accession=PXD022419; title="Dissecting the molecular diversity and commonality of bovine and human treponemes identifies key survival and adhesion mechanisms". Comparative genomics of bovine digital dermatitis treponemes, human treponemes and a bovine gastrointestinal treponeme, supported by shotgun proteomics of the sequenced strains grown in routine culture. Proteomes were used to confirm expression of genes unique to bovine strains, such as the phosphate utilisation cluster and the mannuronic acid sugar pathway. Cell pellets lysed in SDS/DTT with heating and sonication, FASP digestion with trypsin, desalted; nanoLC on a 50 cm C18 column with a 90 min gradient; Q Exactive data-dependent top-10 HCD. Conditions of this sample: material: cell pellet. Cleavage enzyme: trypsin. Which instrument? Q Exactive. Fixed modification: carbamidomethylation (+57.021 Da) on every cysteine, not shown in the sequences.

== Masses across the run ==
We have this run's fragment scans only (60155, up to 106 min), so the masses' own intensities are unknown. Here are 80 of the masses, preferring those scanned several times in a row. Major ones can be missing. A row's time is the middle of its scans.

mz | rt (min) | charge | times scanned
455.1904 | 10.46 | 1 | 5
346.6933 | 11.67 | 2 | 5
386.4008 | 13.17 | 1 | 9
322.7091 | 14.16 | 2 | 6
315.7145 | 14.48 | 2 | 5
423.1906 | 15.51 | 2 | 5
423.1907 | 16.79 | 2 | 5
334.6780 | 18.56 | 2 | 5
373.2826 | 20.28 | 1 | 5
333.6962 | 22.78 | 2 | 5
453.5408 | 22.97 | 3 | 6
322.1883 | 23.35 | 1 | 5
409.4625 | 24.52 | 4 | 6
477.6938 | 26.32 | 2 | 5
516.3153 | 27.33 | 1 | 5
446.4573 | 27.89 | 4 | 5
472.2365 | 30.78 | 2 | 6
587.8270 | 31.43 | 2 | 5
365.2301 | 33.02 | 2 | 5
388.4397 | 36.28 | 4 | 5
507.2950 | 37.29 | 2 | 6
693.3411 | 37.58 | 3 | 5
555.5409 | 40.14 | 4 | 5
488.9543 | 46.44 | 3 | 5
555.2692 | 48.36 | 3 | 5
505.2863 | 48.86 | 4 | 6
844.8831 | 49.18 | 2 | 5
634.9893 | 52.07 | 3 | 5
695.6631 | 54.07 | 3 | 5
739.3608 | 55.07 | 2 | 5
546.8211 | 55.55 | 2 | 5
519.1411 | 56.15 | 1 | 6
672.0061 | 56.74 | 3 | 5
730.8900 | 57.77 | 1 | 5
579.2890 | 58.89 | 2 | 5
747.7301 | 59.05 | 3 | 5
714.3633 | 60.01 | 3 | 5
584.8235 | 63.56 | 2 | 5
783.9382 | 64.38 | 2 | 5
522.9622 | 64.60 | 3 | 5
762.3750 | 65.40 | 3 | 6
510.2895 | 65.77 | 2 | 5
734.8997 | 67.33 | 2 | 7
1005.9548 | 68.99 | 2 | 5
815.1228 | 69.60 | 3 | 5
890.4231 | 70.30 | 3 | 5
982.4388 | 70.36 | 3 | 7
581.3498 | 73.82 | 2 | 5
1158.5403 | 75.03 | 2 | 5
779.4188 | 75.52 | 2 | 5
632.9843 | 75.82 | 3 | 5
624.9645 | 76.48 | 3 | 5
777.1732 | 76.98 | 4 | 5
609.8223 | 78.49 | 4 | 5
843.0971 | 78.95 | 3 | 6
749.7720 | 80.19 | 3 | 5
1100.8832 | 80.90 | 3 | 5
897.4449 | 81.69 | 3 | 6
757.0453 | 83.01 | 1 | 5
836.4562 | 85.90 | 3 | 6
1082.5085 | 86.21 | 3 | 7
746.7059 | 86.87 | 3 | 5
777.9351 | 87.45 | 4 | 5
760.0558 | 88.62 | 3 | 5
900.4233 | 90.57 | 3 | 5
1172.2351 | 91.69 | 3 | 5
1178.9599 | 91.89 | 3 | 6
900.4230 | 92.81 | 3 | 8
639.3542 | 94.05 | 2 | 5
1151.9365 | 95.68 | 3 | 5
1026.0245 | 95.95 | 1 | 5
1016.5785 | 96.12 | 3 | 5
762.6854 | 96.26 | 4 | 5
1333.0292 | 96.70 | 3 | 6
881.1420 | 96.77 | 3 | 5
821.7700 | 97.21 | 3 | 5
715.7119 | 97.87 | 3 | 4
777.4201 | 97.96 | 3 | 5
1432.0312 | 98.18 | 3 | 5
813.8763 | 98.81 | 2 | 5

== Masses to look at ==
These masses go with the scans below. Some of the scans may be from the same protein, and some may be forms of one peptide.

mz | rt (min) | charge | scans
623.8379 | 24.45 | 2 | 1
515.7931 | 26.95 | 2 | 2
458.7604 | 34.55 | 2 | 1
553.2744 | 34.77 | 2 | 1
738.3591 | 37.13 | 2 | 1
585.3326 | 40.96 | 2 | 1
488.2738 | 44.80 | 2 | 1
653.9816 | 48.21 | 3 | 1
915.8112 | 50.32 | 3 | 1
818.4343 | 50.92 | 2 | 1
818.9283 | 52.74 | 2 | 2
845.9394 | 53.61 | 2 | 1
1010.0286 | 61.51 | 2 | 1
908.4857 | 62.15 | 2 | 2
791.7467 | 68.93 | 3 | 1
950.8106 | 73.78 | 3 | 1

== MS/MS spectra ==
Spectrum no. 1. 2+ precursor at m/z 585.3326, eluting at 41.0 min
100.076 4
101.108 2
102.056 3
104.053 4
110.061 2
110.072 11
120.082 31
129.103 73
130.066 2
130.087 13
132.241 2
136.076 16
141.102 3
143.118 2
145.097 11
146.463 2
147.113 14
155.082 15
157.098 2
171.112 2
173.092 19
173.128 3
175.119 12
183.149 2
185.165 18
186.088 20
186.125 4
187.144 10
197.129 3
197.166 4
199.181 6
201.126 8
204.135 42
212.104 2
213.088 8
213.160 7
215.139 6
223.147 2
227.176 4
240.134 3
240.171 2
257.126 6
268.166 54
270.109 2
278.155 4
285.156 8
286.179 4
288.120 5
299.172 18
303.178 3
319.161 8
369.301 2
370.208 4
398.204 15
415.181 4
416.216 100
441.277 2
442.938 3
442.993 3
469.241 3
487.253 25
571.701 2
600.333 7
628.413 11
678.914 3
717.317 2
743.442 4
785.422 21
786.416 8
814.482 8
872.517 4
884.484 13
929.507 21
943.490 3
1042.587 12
Best candidate: ATLVGQLAPDGK [almost certain, 99%]
Source protein: Ig-like domain-containing protein (FUT82_04270, A0AAE6IS66, Treponema phagedenis)
Fragment ions: 147.113 is y1 | 204.135 is y2 | 319.161 is y3 | 416.216 is y4 | 487.253 is y5 | 600.333 is y6 | 785.422 is y8 | 884.484 is y9 | 173.092 is b2 | 286.179 is b3 | 129.103 is y1-H2O | 130.087 is y1-NH3 | 186.125 is y2-H2O | 398.204 is y4-H2O | 469.241 is y5-H2O | 155.082 is b2-H2O | 268.166 is b3-H2O | 145.097 is a2 | 157.098 is int(VG) | 185.165 is int(LV-CO) | 186.088 is int(GQ) | 187.144 is int(TL-CO) | 197.129 is int(TL-H2O) | 213.088 is int(PD) | 213.160 is int(LV) | 215.139 is int(TL) | 270.109 is int(PDG) | 285.156 is int(VGQ) | 299.172 is int(GQL) | 370.208 is int(GQLA) | 101.108 is imm. K
Probably co-isolated: KLDADLVIAGR (2+), giving 175.119 is y1 | 303.178 is y3 | 628.413 is y6 | 743.442 is y7 | 814.482 is y8 | 929.507 is y9 | 1042.587 is y10

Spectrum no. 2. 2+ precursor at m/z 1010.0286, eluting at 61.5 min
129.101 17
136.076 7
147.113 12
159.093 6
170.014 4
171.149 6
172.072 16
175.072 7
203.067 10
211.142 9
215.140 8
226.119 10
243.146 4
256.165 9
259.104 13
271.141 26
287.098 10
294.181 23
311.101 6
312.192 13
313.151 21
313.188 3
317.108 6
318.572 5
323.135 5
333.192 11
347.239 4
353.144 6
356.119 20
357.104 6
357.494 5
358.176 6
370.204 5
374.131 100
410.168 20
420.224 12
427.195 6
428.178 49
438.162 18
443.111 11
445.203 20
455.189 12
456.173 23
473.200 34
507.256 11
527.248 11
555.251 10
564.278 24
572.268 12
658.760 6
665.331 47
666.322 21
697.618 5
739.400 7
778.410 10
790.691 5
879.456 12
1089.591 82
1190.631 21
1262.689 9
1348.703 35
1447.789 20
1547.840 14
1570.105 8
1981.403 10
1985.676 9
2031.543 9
Best candidate: DSNGVVVSATPITITGSSWK [almost certain, 99%]
Source protein: Ig-like domain-containing protein (FUT82_04270, A0AAE6IS66, Treponema phagedenis)
Fragment ions: 147.113 is y1 | 333.192 is y2 | 420.224 is y3 | 507.256 is y4 | 564.278 is y5 | 665.331 is y6 | 778.410 is y7 | 879.456 is y8 | 1089.591 is y10 | 1190.631 is y11 | 1348.703 is y13 | 1447.789 is y14 | 203.067 is b2 | 317.108 is b3 | 374.131 is b4 | 473.200 is b5 | 572.268 is b6 | 129.101 is y1-H2O | 356.119 is b4-H2O | 357.104 is b4-NH3 | 455.189 is b5-H2O | 456.173 is b5-NH3 | 175.072 is a2 | 445.203 is a5 | 172.072 is int(NG) | 211.142 is int(PI) | 215.140 is int(IT) | 256.165 is int(GVV) | 259.104 is int(SNG) | 271.141 is int(NGV) | 294.181 is int(TPI-H2O) | 312.192 is int(TPI) | 159.093 is imm. W

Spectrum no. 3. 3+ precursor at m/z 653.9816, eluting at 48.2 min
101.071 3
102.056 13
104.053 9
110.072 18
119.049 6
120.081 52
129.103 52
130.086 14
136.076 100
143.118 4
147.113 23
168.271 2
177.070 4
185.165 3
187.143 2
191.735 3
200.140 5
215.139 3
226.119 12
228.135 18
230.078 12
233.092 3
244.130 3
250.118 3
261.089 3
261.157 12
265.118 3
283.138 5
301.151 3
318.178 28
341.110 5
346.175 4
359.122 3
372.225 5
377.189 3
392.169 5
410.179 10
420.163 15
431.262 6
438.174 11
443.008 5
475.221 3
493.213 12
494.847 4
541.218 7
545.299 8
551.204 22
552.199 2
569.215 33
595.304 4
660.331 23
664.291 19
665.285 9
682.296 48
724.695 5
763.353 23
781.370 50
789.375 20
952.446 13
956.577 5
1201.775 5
Best candidate: EGNHMLVLNYEDNLGNK [almost certain, 99%]
Source protein: Ig-like domain-containing protein (FUT82_04270, A0AAE6IS66, Treponema phagedenis)
Fragment ions: 147.113 is y1 | 261.157 is y2 | 318.178 is y3 | 431.262 is y4 | 545.299 is y5 | 660.331 is y6 | 789.375 is y7 | 952.446 is y8 | 438.174 is b4 | 569.215 is b5 | 682.296 is b6 | 781.370 is b7 | 129.103 is y1-H2O | 130.086 is y1-NH3 | 244.130 is y2-NH3 | 301.151 is y3-NH3 | 420.163 is b4-H2O | 551.204 is b5-H2O | 664.291 is b6-H2O | 763.353 is b7-H2O | 102.056 is a1 | 410.179 is a4 | 541.218 is a5 | 200.140 is int(LN-CO) | 228.135 is int(LN) | 230.078 is int(DN) | 341.110 is int(EDN-H2O) | 359.122 is int(EDN) | 104.053 is imm. M | 110.072 is imm. H | 136.076 is imm. Y

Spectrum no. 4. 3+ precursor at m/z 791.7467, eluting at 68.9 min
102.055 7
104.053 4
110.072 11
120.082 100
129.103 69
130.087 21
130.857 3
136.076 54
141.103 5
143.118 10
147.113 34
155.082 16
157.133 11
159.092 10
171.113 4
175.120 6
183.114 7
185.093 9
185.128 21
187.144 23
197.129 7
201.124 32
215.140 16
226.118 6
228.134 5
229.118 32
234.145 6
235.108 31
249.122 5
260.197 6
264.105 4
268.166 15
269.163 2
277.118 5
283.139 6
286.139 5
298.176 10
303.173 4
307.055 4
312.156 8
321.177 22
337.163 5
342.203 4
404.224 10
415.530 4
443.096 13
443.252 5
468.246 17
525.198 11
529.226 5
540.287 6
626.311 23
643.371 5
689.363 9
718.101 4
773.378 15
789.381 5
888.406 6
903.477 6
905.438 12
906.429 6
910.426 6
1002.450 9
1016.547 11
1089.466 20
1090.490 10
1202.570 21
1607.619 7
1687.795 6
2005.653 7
Best candidate: LDITTLGDKTILSNDFSAFSSK [almost certain, 99%]
Source protein: Ig-like domain-containing protein (FUT82_04270, A0AAE6IS66, Treponema phagedenis)
Fragment ions: 147.113 is y1 | 234.145 is y2 | 321.177 is y3 | 468.246 is y4 | 626.311 is y6 | 773.378 is y7 | 888.406 is y8 | 1002.450 is y9 | 1089.466 is y10 | 1202.570 is y11 | 229.118 is b2 | 342.203 is b3 | 443.252 is b4 | 129.103 is y1-H2O | 130.087 is y1-NH3 | 201.124 is a2 | 286.139 is int(LGD) | 120.082 is imm. F

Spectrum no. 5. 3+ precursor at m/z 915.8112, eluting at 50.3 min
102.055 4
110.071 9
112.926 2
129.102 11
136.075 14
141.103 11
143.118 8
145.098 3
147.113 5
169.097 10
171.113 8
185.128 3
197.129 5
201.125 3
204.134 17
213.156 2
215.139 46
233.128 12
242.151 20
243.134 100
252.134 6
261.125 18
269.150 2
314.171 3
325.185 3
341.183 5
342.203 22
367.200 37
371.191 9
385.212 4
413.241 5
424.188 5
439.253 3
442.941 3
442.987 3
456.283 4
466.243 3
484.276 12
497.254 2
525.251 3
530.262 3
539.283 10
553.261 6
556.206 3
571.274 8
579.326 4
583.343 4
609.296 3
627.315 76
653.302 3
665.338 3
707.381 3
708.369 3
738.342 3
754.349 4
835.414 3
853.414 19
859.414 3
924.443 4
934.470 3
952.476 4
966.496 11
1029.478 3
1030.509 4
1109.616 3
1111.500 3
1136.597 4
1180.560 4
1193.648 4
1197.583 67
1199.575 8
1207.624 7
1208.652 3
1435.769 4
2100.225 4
Best candidate: LEVAAVTSAQHTQVIPATATEPYYGK [almost certain, 99%]
Source protein: Ig-like domain-containing protein (FUT82_04270, A0AAE6IS66, Treponema phagedenis)
Fragment ions: 147.113 is y1 | 204.134 is y2 | 367.200 is y3 | 530.262 is y4 | 627.315 is y5 | 1029.478 is y9 | 1197.583 is y11 | 952.476 is y17++ | 243.134 is b2 | 342.203 is b3 | 413.241 is b4 | 484.276 is b5 | 583.343 is b6 | 1435.769 is b14 | 129.102 is y1-H2O | 738.342 is y6-H2O | 1180.560 is y11-NH3 | 215.139 is a2 | 456.283 is a5 | 141.103 is int(PA-CO) | 143.118 is int(VA-CO) | 169.097 is int(PA) | 171.113 is int(VA) | 201.125 is int(VT) | 233.128 is int(PY-CO) | 242.151 is int(VAA) | 261.125 is int(PY) | 341.183 is int(PATA) | 371.191 is int(EVAA) | 424.188 is int(PYY) | 466.243 is int(HTQV) | 571.274 is int(PATATE) | 102.055 is imm. E | 110.071 is imm. H | 136.075 is imm. Y

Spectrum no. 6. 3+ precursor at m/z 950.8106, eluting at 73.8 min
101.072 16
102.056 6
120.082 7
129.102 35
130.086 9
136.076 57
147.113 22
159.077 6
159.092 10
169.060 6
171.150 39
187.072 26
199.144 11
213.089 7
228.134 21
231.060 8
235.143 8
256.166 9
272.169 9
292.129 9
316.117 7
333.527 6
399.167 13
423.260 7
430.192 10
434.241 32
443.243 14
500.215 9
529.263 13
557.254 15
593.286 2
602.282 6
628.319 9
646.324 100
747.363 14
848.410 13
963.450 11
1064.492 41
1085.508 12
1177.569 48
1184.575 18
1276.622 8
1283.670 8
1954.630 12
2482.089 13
Best candidate: VKDDAPSSGIDVVQYVLTDTTPDWTK [almost certain, 99%]
Source protein: Ig-like domain-containing protein (FUT82_04270, A0AAE6IS66, Treponema phagedenis)
Fragment ions: 147.113 is y1 | 434.241 is y3 | 646.324 is y5 | 747.363 is y6 | 848.410 is y7 | 963.450 is y8 | 1064.492 is y9 | 1177.569 is y10 | 1276.622 is y11 | 529.263 is b5 | 1085.508 is b11 | 1184.575 is b12 | 1283.670 is b13 | 129.102 is y1-H2O | 130.086 is y1-NH3 | 628.319 is y5-H2O | 159.077 is int(DA-CO) | 171.150 is int(VV-CO) | 187.072 is int(DA) | 199.144 is int(VV) | 213.089 is int(PD) | 228.134 is int(VQ) | 231.060 is int(DD) | 292.129 is int(QY) | 399.167 is int(PDW) | 430.192 is int(KDDA) | 500.215 is int(TPDW) | 557.254 is int(PSSGID) | 101.072 is imm. Q | 136.076 is imm. Y | 159.092 is imm. W

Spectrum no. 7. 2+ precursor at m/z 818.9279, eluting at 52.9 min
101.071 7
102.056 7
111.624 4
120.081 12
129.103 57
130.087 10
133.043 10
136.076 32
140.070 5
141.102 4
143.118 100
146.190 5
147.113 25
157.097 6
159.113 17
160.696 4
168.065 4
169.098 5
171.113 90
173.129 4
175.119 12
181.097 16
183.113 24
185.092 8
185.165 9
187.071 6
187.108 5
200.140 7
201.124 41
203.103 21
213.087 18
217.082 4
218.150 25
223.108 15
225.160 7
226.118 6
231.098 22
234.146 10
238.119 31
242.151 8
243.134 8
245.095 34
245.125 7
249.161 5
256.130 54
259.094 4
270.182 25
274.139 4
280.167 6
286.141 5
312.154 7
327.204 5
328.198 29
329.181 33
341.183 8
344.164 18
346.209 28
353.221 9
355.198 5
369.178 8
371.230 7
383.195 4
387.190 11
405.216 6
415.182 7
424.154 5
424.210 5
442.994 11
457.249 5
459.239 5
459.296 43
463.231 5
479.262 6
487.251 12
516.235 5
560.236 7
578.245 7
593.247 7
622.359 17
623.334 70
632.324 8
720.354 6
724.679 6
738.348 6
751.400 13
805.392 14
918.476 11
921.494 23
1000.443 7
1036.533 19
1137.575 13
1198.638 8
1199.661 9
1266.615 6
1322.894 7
Best candidate: GIVTETN(+0.98)GLEYIQAK [almost certain, 99%]
Source protein: Ig-like domain-containing protein (FUT82_04270, A0AAE6IS66, Treponema phagedenis)
Fragment ions: 147.113 is y1 | 218.150 is y2 | 346.209 is y3 | 459.296 is y4 | 622.359 is y5 | 751.400 is y6 | 1036.533 is y9 | 1137.575 is y10 | 1266.615 is y11 | 171.113 is b2 | 270.182 is b3 | 371.230 is b4 | 129.103 is y1-H2O | 130.087 is y1-NH3 | 200.140 is y2-H2O | 201.124 is y2-NH3 | 328.198 is y3-H2O | 329.181 is y3-NH3 | 353.221 is b4-H2O | 143.118 is a2 | 286.141 is int(N(+0.98)GL) | 387.190 is int(TN(+0.98)GL) | 405.216 is int(YIQ) | 415.182 is int(N(+0.98)GLE) | 101.071 is imm. Q | 102.056 is imm. E | 136.076 is imm. Y

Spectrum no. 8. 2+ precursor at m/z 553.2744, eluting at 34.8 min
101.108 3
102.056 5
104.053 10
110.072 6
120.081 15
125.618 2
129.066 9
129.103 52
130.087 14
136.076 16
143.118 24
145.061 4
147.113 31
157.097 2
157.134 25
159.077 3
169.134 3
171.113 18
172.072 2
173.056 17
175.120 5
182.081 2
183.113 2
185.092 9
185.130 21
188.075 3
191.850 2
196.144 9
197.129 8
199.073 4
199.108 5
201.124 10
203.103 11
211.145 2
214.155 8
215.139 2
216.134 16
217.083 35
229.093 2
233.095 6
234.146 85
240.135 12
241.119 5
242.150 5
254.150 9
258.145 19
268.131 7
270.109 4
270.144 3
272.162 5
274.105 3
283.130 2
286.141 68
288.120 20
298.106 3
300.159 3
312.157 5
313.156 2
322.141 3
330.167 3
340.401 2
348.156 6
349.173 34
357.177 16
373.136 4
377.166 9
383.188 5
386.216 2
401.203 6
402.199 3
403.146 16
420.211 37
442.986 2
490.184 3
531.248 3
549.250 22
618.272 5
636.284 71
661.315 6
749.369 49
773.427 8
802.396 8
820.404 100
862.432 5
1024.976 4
Best candidate: DGIALSEADSK [almost certain, 99%]
Source protein: Ig-like domain-containing protein (FUT82_04270, A0AAE6IS66, Treponema phagedenis)
Fragment ions: 147.113 is y1 | 234.146 is y2 | 349.173 is y3 | 420.211 is y4 | 549.250 is y5 | 636.284 is y6 | 749.369 is y7 | 820.404 is y8 | 173.056 is b2 | 286.141 is b3 | 357.177 is b4 | 129.103 is y1-H2O | 130.087 is y1-NH3 | 216.134 is y2-H2O | 402.199 is y4-H2O | 531.248 is y5-H2O | 618.272 is y6-H2O | 802.396 is y8-H2O | 268.131 is b3-H2O | 145.061 is a2 | 258.145 is a3 | 143.118 is int(GI-CO) | 157.134 is int(IA-CO) | 171.113 is int(GI) | 183.113 is int(LS-H2O) | 185.130 is int(IA) | 199.073 is int(SE-H2O) | 201.124 is int(LS) | 217.083 is int(SE) | 242.150 is int(GIA) | 254.150 is int(ALS-H2O) | 270.109 is int(SEA-H2O) | 272.162 is int(ALS) | 274.105 is int(ADS) | 288.120 is int(SEA) | 312.157 is int(LSE-H2O) | 330.167 is int(LSE) | 401.203 is int(ALSE) | 403.146 is int(SEAD) | 101.108 is imm. K | 102.056 is imm. E

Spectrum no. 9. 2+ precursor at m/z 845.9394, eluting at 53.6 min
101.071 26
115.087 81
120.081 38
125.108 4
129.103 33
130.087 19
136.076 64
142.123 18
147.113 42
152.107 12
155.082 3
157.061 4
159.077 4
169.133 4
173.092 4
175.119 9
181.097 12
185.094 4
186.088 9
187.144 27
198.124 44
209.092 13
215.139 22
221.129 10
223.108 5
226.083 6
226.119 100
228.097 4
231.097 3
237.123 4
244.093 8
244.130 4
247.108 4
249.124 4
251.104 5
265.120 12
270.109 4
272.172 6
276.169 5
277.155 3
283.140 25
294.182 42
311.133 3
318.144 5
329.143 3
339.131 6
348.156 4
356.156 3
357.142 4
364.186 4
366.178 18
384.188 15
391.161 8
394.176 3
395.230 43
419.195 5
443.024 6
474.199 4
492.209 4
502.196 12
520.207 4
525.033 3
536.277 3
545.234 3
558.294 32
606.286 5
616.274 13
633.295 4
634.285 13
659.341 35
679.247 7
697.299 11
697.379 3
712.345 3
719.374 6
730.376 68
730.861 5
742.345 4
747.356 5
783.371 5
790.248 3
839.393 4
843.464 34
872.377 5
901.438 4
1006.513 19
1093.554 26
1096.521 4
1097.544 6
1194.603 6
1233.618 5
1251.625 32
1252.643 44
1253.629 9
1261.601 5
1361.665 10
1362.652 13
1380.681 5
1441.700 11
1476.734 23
Best candidate: LTPQGTSYIATYTFK [almost certain, 99%]
Source protein: Ig-like domain-containing protein (FUT82_04270, A0AAE6IS66, Treponema phagedenis)
Fragment ions: 147.113 is y1 | 294.182 is y2 | 395.230 is y3 | 558.294 is y4 | 659.341 is y5 | 730.376 is y6 | 843.464 is y7 | 1006.513 is y8 | 1093.554 is y9 | 1194.603 is y10 | 1251.625 is y11 | 1476.734 is y13 | 215.139 is b2 | 129.103 is y1-H2O | 130.087 is y1-NH3 | 276.169 is y2-H2O | 277.155 is y2-NH3 | 1233.618 is y11-H2O | 1361.665 is y12-H2O | 1362.652 is y12-NH3 | 1380.681 is b13-NH3 | 187.144 is a2 | 155.082 is int(AT-H2O) | 159.077 is int(GT) | 173.092 is int(AT) | 186.088 is int(QG) | 198.124 is int(PQ-CO) | 221.129 is int(TF-CO) | 223.108 is int(SY-CO) | 226.119 is int(PQ) | 237.123 is int(TY-CO) | 247.108 is int(TY-H2O) | 249.124 is int(TF) | 251.104 is int(SY) | 265.120 is int(TY) | 283.140 is int(PQG) | 364.186 is int(SYI) | 384.188 is int(TPQG) | 634.285 is int(PQGTSY) | 101.071 is imm. Q | 120.081 is imm. F | 136.076 is imm. Y

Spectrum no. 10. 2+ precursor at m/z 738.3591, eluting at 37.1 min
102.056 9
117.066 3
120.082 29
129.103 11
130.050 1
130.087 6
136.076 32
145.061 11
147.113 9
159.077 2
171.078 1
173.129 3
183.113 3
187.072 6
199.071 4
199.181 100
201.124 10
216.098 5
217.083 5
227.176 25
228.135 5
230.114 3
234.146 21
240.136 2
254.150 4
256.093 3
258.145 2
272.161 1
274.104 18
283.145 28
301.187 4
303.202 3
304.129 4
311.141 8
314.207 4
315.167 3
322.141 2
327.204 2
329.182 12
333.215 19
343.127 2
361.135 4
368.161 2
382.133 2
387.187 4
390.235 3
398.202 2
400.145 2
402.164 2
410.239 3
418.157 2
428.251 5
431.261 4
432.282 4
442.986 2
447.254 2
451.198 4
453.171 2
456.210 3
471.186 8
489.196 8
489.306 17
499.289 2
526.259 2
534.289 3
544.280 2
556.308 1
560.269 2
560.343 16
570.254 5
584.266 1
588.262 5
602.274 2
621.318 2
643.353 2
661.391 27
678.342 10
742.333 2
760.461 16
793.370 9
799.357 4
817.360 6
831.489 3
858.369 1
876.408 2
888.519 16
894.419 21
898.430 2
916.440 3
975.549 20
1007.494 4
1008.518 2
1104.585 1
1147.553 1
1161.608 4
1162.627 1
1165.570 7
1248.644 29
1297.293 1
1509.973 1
Best candidate: FYGTITDGSSGSGVK [almost certain, 99%]
Source protein: Ig-like domain-containing protein (FUT82_04270, A0AAE6IS66, Treponema phagedenis)
Fragment ions: 147.113 is y1 | 303.202 is y3 | 390.235 is y4 | 447.254 is y5 | 534.289 is y6 | 621.318 is y7 | 678.342 is y8 | 793.370 is y9 | 894.419 is y10 | 1007.494 is y11 | 1165.570 is y13 | 311.141 is b2 | 368.161 is b3 | 129.103 is y1-H2O | 130.087 is y1-NH3 | 876.408 is y10-H2O | 1147.553 is y13-H2O | 451.198 is b4-H2O | 283.145 is a2 | 254.150 is int(GTI-H2O) | 256.093 is int(TDG-H2O) | 272.161 is int(GTI) | 274.104 is int(TDG) | 304.129 is int(YGT-H2O) | 322.141 is int(YGT) | 361.135 is int(TDGS) | 387.187 is int(ITDG) | 120.082 is imm. F | 136.076 is imm. Y
Probably co-isolated: IISGESGAVTAGVVSK (2+), giving 227.176 is b2 | 234.146 is y2 | 314.207 is b3 | 333.215 is y3 | 432.282 is y4 | 489.306 is y5 | 560.343 is y6 | 661.391 is y7 | 760.461 is y8 | 831.489 is y9 | 888.519 is y10 | 975.549 is y11 | 1104.585 is y12 | 1161.608 is y13 | 1248.644 is y14

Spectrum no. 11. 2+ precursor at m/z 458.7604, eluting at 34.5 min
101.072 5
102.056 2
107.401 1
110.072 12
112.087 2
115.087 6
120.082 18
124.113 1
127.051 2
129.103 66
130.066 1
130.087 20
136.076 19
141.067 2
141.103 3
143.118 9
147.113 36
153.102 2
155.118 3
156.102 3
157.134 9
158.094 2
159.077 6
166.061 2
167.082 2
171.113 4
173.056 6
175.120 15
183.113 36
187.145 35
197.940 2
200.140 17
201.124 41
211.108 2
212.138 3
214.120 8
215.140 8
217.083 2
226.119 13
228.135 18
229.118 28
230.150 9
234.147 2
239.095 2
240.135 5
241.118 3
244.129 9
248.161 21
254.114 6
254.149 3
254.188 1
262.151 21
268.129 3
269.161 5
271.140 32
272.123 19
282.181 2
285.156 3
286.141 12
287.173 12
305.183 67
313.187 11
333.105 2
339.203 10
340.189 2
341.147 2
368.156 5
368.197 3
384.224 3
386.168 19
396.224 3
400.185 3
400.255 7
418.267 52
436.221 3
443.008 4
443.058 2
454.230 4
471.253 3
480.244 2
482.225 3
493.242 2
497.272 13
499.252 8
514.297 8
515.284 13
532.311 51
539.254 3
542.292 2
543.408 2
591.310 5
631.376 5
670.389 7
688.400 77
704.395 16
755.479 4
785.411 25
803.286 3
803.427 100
Best candidate: IDGVNLGTK [almost certain, 99%]
Source protein: Ig-like domain-containing protein (FUT82_04270, A0AAE6IS66, Treponema phagedenis)
Fragment ions: 147.113 is y1 | 248.161 is y2 | 305.183 is y3 | 418.267 is y4 | 532.311 is y5 | 631.376 is y6 | 688.400 is y7 | 803.427 is y8 | 229.118 is b2 | 286.141 is b3 | 499.252 is b5 | 129.103 is y1-H2O | 130.087 is y1-NH3 | 230.150 is y2-H2O | 287.173 is y3-H2O | 400.255 is y4-H2O | 514.297 is y5-H2O | 515.284 is y5-NH3 | 670.389 is y7-H2O | 785.411 is y8-H2O | 211.108 is b2-H2O | 268.129 is b3-H2O | 482.225 is b5-NH3 | 201.124 is a2 | 141.067 is int(GT-H2O) | 143.118 is int(LG-CO) | 159.077 is int(GT) | 171.113 is int(LG) | 173.056 is int(DG) | 200.140 is int(NL-CO) | 214.120 is int(VN) | 228.135 is int(NL) | 271.140 is int(GVN) | 272.123 is int(DGV) | 285.156 is int(NLG) | 384.224 is int(GVNL) | 386.168 is int(DGVN)

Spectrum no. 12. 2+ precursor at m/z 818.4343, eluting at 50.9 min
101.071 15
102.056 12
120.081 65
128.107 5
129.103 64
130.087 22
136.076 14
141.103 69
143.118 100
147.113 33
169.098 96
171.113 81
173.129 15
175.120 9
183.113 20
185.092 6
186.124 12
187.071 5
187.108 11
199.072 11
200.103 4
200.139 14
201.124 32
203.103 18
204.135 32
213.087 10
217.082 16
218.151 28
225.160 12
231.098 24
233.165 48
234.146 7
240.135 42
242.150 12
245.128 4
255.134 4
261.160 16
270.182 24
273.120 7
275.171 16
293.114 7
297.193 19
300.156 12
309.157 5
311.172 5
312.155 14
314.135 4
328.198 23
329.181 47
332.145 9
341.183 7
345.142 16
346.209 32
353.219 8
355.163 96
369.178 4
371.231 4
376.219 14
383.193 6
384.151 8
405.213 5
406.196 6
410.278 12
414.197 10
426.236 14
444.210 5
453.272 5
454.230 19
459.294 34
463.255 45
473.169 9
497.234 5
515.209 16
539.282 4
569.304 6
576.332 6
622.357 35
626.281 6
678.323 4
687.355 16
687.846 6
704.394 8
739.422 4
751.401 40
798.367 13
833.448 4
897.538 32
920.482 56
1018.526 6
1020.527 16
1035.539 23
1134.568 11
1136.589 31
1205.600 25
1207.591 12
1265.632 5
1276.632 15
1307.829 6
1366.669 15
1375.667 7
Compared with scan 7, this peptide measures about 0.99 Da lighter. The peaks in common include scan 7's b3, b4, y1, y2, y3, y4, y5 and y6. Shifted by that mass: that scan's y9 to 1035.539, y10 to 1136.589, y11 to 1265.632.
Best candidate: GIVTETNGLEYIQAK [almost certain, 99%]
Source protein: Ig-like domain-containing protein (FUT82_04270, A0AAE6IS66, Treponema phagedenis)
Fragment ions: 147.113 is y1 | 218.151 is y2 | 346.209 is y3 | 459.294 is y4 | 622.357 is y5 | 751.401 is y6 | 1035.539 is y9 | 1136.589 is y10 | 1265.632 is y11 | 1366.669 is y12 | 171.113 is b2 | 270.182 is b3 | 371.231 is b4 | 129.103 is y1-H2O | 130.087 is y1-NH3 | 200.139 is y2-H2O | 201.124 is y2-NH3 | 328.198 is y3-H2O | 329.181 is y3-NH3 | 1018.526 is y9-NH3 | 353.219 is b4-H2O | 143.118 is a2 | 273.120 is int(TNG) | 300.156 is int(GLE) | 314.135 is int(TET-H2O) | 332.145 is int(TET) | 345.142 is int(ETN) | 405.213 is int(YIQ) | 406.196 is int(LEY) | 414.197 is int(NGLE) | 101.071 is imm. Q | 102.056 is imm. E | 136.076 is imm. Y

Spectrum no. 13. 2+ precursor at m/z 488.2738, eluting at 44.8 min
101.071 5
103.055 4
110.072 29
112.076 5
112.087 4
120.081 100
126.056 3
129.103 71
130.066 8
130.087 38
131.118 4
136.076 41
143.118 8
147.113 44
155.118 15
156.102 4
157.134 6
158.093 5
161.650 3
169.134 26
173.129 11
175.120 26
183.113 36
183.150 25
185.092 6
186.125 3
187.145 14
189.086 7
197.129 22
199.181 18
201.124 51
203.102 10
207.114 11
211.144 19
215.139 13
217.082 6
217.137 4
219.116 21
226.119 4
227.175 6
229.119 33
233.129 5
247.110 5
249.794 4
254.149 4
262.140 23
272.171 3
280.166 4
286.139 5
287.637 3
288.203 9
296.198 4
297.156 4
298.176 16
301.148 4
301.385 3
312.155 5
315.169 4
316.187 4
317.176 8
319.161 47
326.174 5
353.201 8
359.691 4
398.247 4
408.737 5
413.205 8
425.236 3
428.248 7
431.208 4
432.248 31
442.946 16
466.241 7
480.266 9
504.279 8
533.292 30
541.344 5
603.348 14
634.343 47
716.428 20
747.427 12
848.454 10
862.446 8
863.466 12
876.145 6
Best candidate: LDITTLGDK [almost certain, 99%]
Source protein: Ig-like domain-containing protein (FUT82_04270, A0AAE6IS66, Treponema phagedenis)
Fragment ions: 147.113 is y1 | 262.140 is y2 | 319.161 is y3 | 432.248 is y4 | 533.292 is y5 | 634.343 is y6 | 747.427 is y7 | 862.446 is y8 | 229.119 is b2 | 129.103 is y1-H2O | 130.087 is y1-NH3 | 301.148 is y3-H2O | 425.236 is b4-H2O | 201.124 is a2 | 286.139 is int(LGD) | 298.176 is int(ITT-H2O) | 316.187 is int(ITT)

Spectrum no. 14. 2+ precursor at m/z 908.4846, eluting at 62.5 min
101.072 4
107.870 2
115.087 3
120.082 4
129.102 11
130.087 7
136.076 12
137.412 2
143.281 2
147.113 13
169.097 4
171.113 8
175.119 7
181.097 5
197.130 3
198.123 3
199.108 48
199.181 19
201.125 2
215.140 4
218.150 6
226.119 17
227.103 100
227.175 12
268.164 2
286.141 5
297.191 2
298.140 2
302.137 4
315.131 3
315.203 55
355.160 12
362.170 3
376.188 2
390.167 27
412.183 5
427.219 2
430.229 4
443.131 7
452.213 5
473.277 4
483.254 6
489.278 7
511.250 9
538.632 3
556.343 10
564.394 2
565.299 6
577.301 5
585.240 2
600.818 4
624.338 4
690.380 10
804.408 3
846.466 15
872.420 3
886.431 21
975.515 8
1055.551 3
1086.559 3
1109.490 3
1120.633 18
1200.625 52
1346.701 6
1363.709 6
Best candidate: ILPEYPQEGVLFDPAK [almost certain, 99%]
Source protein: Ig-like domain-containing protein (FUT82_04270, A0AAE6IS66, Treponema phagedenis)
Fragment ions: 147.113 is y1 | 218.150 is y2 | 315.203 is y3 | 430.229 is y4 | 577.301 is y5 | 690.380 is y6 | 846.466 is y8 | 975.515 is y9 | 1200.625 is y11 | 600.818 is y11++ | 227.175 is b2 | 129.102 is y1-H2O | 130.087 is y1-NH3 | 201.125 is y2-NH3 | 297.191 is y3-H2O | 1086.559 is y10-NH3 | 199.181 is a2 | 286.141 is int(EGV) | 315.131 is int(QEG) | 355.160 is int(PQE) | 376.188 is int(LFD) | 390.167 is int(PEY) | 412.183 is int(PQEG) | 511.250 is int(PQEGV) | 624.338 is int(PQEGVL) | 101.072 is imm. Q | 120.082 is imm. F | 136.076 is imm. Y

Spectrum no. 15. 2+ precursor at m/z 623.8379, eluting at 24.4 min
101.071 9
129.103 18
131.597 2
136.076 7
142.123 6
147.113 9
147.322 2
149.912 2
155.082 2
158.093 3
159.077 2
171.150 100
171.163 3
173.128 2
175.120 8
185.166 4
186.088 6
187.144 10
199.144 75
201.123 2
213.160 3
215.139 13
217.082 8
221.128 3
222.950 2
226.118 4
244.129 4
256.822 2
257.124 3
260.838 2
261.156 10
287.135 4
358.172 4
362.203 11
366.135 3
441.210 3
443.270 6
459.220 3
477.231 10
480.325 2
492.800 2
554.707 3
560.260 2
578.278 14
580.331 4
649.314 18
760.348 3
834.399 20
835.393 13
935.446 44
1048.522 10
Best candidate: VVITGQATDTNK [almost certain, 99%]
Source protein: Ig-like domain-containing protein (FUT82_04270, A0AAE6IS66, Treponema phagedenis)
Fragment ions: 147.113 is y1 | 261.156 is y2 | 362.203 is y3 | 477.231 is y4 | 578.278 is y5 | 649.314 is y6 | 834.399 is y8 | 935.446 is y9 | 1048.522 is y10 | 199.144 is b2 | 129.103 is y1-H2O | 244.129 is y2-NH3 | 459.220 is y4-H2O | 560.260 is y5-H2O | 760.348 is y7-NH3 | 171.150 is a2 | 158.093 is int(GQ-CO) | 159.077 is int(TG) | 185.166 is int(VI-CO) | 186.088 is int(GQ) | 187.144 is int(IT-CO) | 213.160 is int(VI) | 215.139 is int(IT) | 217.082 is int(TD) | 257.124 is int(GQA) | 287.135 is int(TGQ) | 358.172 is int(TGQA) | 101.071 is imm. Q

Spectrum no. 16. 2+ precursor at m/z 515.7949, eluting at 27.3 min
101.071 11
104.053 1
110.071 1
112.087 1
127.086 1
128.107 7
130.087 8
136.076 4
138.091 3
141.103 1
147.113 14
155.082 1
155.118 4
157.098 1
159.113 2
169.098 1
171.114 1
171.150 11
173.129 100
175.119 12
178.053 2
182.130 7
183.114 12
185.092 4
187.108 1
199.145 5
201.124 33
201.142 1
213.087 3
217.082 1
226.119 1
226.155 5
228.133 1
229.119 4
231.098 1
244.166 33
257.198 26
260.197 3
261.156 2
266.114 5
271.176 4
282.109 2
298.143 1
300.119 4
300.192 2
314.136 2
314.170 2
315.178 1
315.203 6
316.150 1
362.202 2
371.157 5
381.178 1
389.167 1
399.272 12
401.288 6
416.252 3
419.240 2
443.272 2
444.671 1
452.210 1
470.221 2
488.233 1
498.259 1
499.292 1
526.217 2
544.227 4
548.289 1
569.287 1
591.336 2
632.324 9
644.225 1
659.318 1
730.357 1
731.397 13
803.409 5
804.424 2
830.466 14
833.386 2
Best candidate: TVVVDTTAPK [almost certain, 99%]
Source protein: Ig-like domain-containing protein (FUT82_04270, A0AAE6IS66, Treponema phagedenis)
Fragment ions: 147.113 is y1 | 244.166 is y2 | 315.203 is y3 | 416.252 is y4 | 632.324 is y6 | 731.397 is y7 | 830.466 is y8 | 201.124 is b2 | 300.192 is b3 | 130.087 is y1-NH3 | 226.155 is y2-H2O | 499.292 is y5-H2O | 183.114 is b2-H2O | 173.129 is a2 | 141.103 is int(AP-CO) | 169.098 is int(AP) | 171.150 is int(VV-CO) | 199.145 is int(VV) | 217.082 is int(DT) | 298.143 is int(VDT-H2O) | 314.170 is int(VVD) | 316.150 is int(VDT) | 389.167 is int(DTTA)

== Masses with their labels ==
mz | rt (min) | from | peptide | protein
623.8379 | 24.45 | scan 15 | VVITGQATDTNK | Ig-like domain-containing protein (A0AAE6IS66)
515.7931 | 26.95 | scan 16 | TVVVDTTAPK | Ig-like domain-containing protein (A0AAE6IS66)
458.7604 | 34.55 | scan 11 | IDGVNLGTK | Ig-like domain-containing protein (A0AAE6IS66)
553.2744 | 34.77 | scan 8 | DGIALSEADSK | Ig-like domain-containing protein (A0AAE6IS66)
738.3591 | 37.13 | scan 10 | FYGTITDGSSGSGVK | Ig-like domain-containing protein (A0AAE6IS66)
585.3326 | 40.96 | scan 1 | ATLVGQLAPDGK | Ig-like domain-containing protein (A0AAE6IS66)
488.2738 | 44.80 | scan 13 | LDITTLGDK | Ig-like domain-containing protein (A0AAE6IS66)
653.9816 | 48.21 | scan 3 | EGNHMLVLNYEDNLGNK | Ig-like domain-containing protein (A0AAE6IS66)
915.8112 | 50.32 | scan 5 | LEVAAVTSAQHTQVIPATATEPYYGK | Ig-like domain-containing protein (A0AAE6IS66)
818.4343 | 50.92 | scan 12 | GIVTETNGLEYIQAK | Ig-like domain-containing protein (A0AAE6IS66)
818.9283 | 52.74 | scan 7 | GIVTETN(+0.98)GLEYIQAK | Ig-like domain-containing protein (A0AAE6IS66)
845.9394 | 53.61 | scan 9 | LTPQGTSYIATYTFK | Ig-like domain-containing protein (A0AAE6IS66)
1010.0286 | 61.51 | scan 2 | DSNGVVVSATPITITGSSWK | Ig-like domain-containing protein (A0AAE6IS66)
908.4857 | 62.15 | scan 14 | ILPEYPQEGVLFDPAK | Ig-like domain-containing protein (A0AAE6IS66)
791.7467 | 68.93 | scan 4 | LDITTLGDKTILSNDFSAFSSK | Ig-like domain-containing protein (A0AAE6IS66)
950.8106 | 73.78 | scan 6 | VKDDAPSSGIDVVQYVLTDTTPDWTK | Ig-like domain-containing protein (A0AAE6IS66)

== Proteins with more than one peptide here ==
- Scans 1, 2, 3, 4, 5, 6, 7, 8, 9, 10, 11, 12, 13, 14, 15 and 16: 15 peptides of Ig-like domain-containing protein (FUT82_04270, A0AAE6IS66, Treponema phagedenis). These scans cover residues 447-461, 517-532, 968-982, 1012-1028, 1072-1086, 1094-1105, 1180-1205, 1263-1288, 1313-1323, 1431-1459, 1520-1531 and 1589-1620 of its 3352 residues.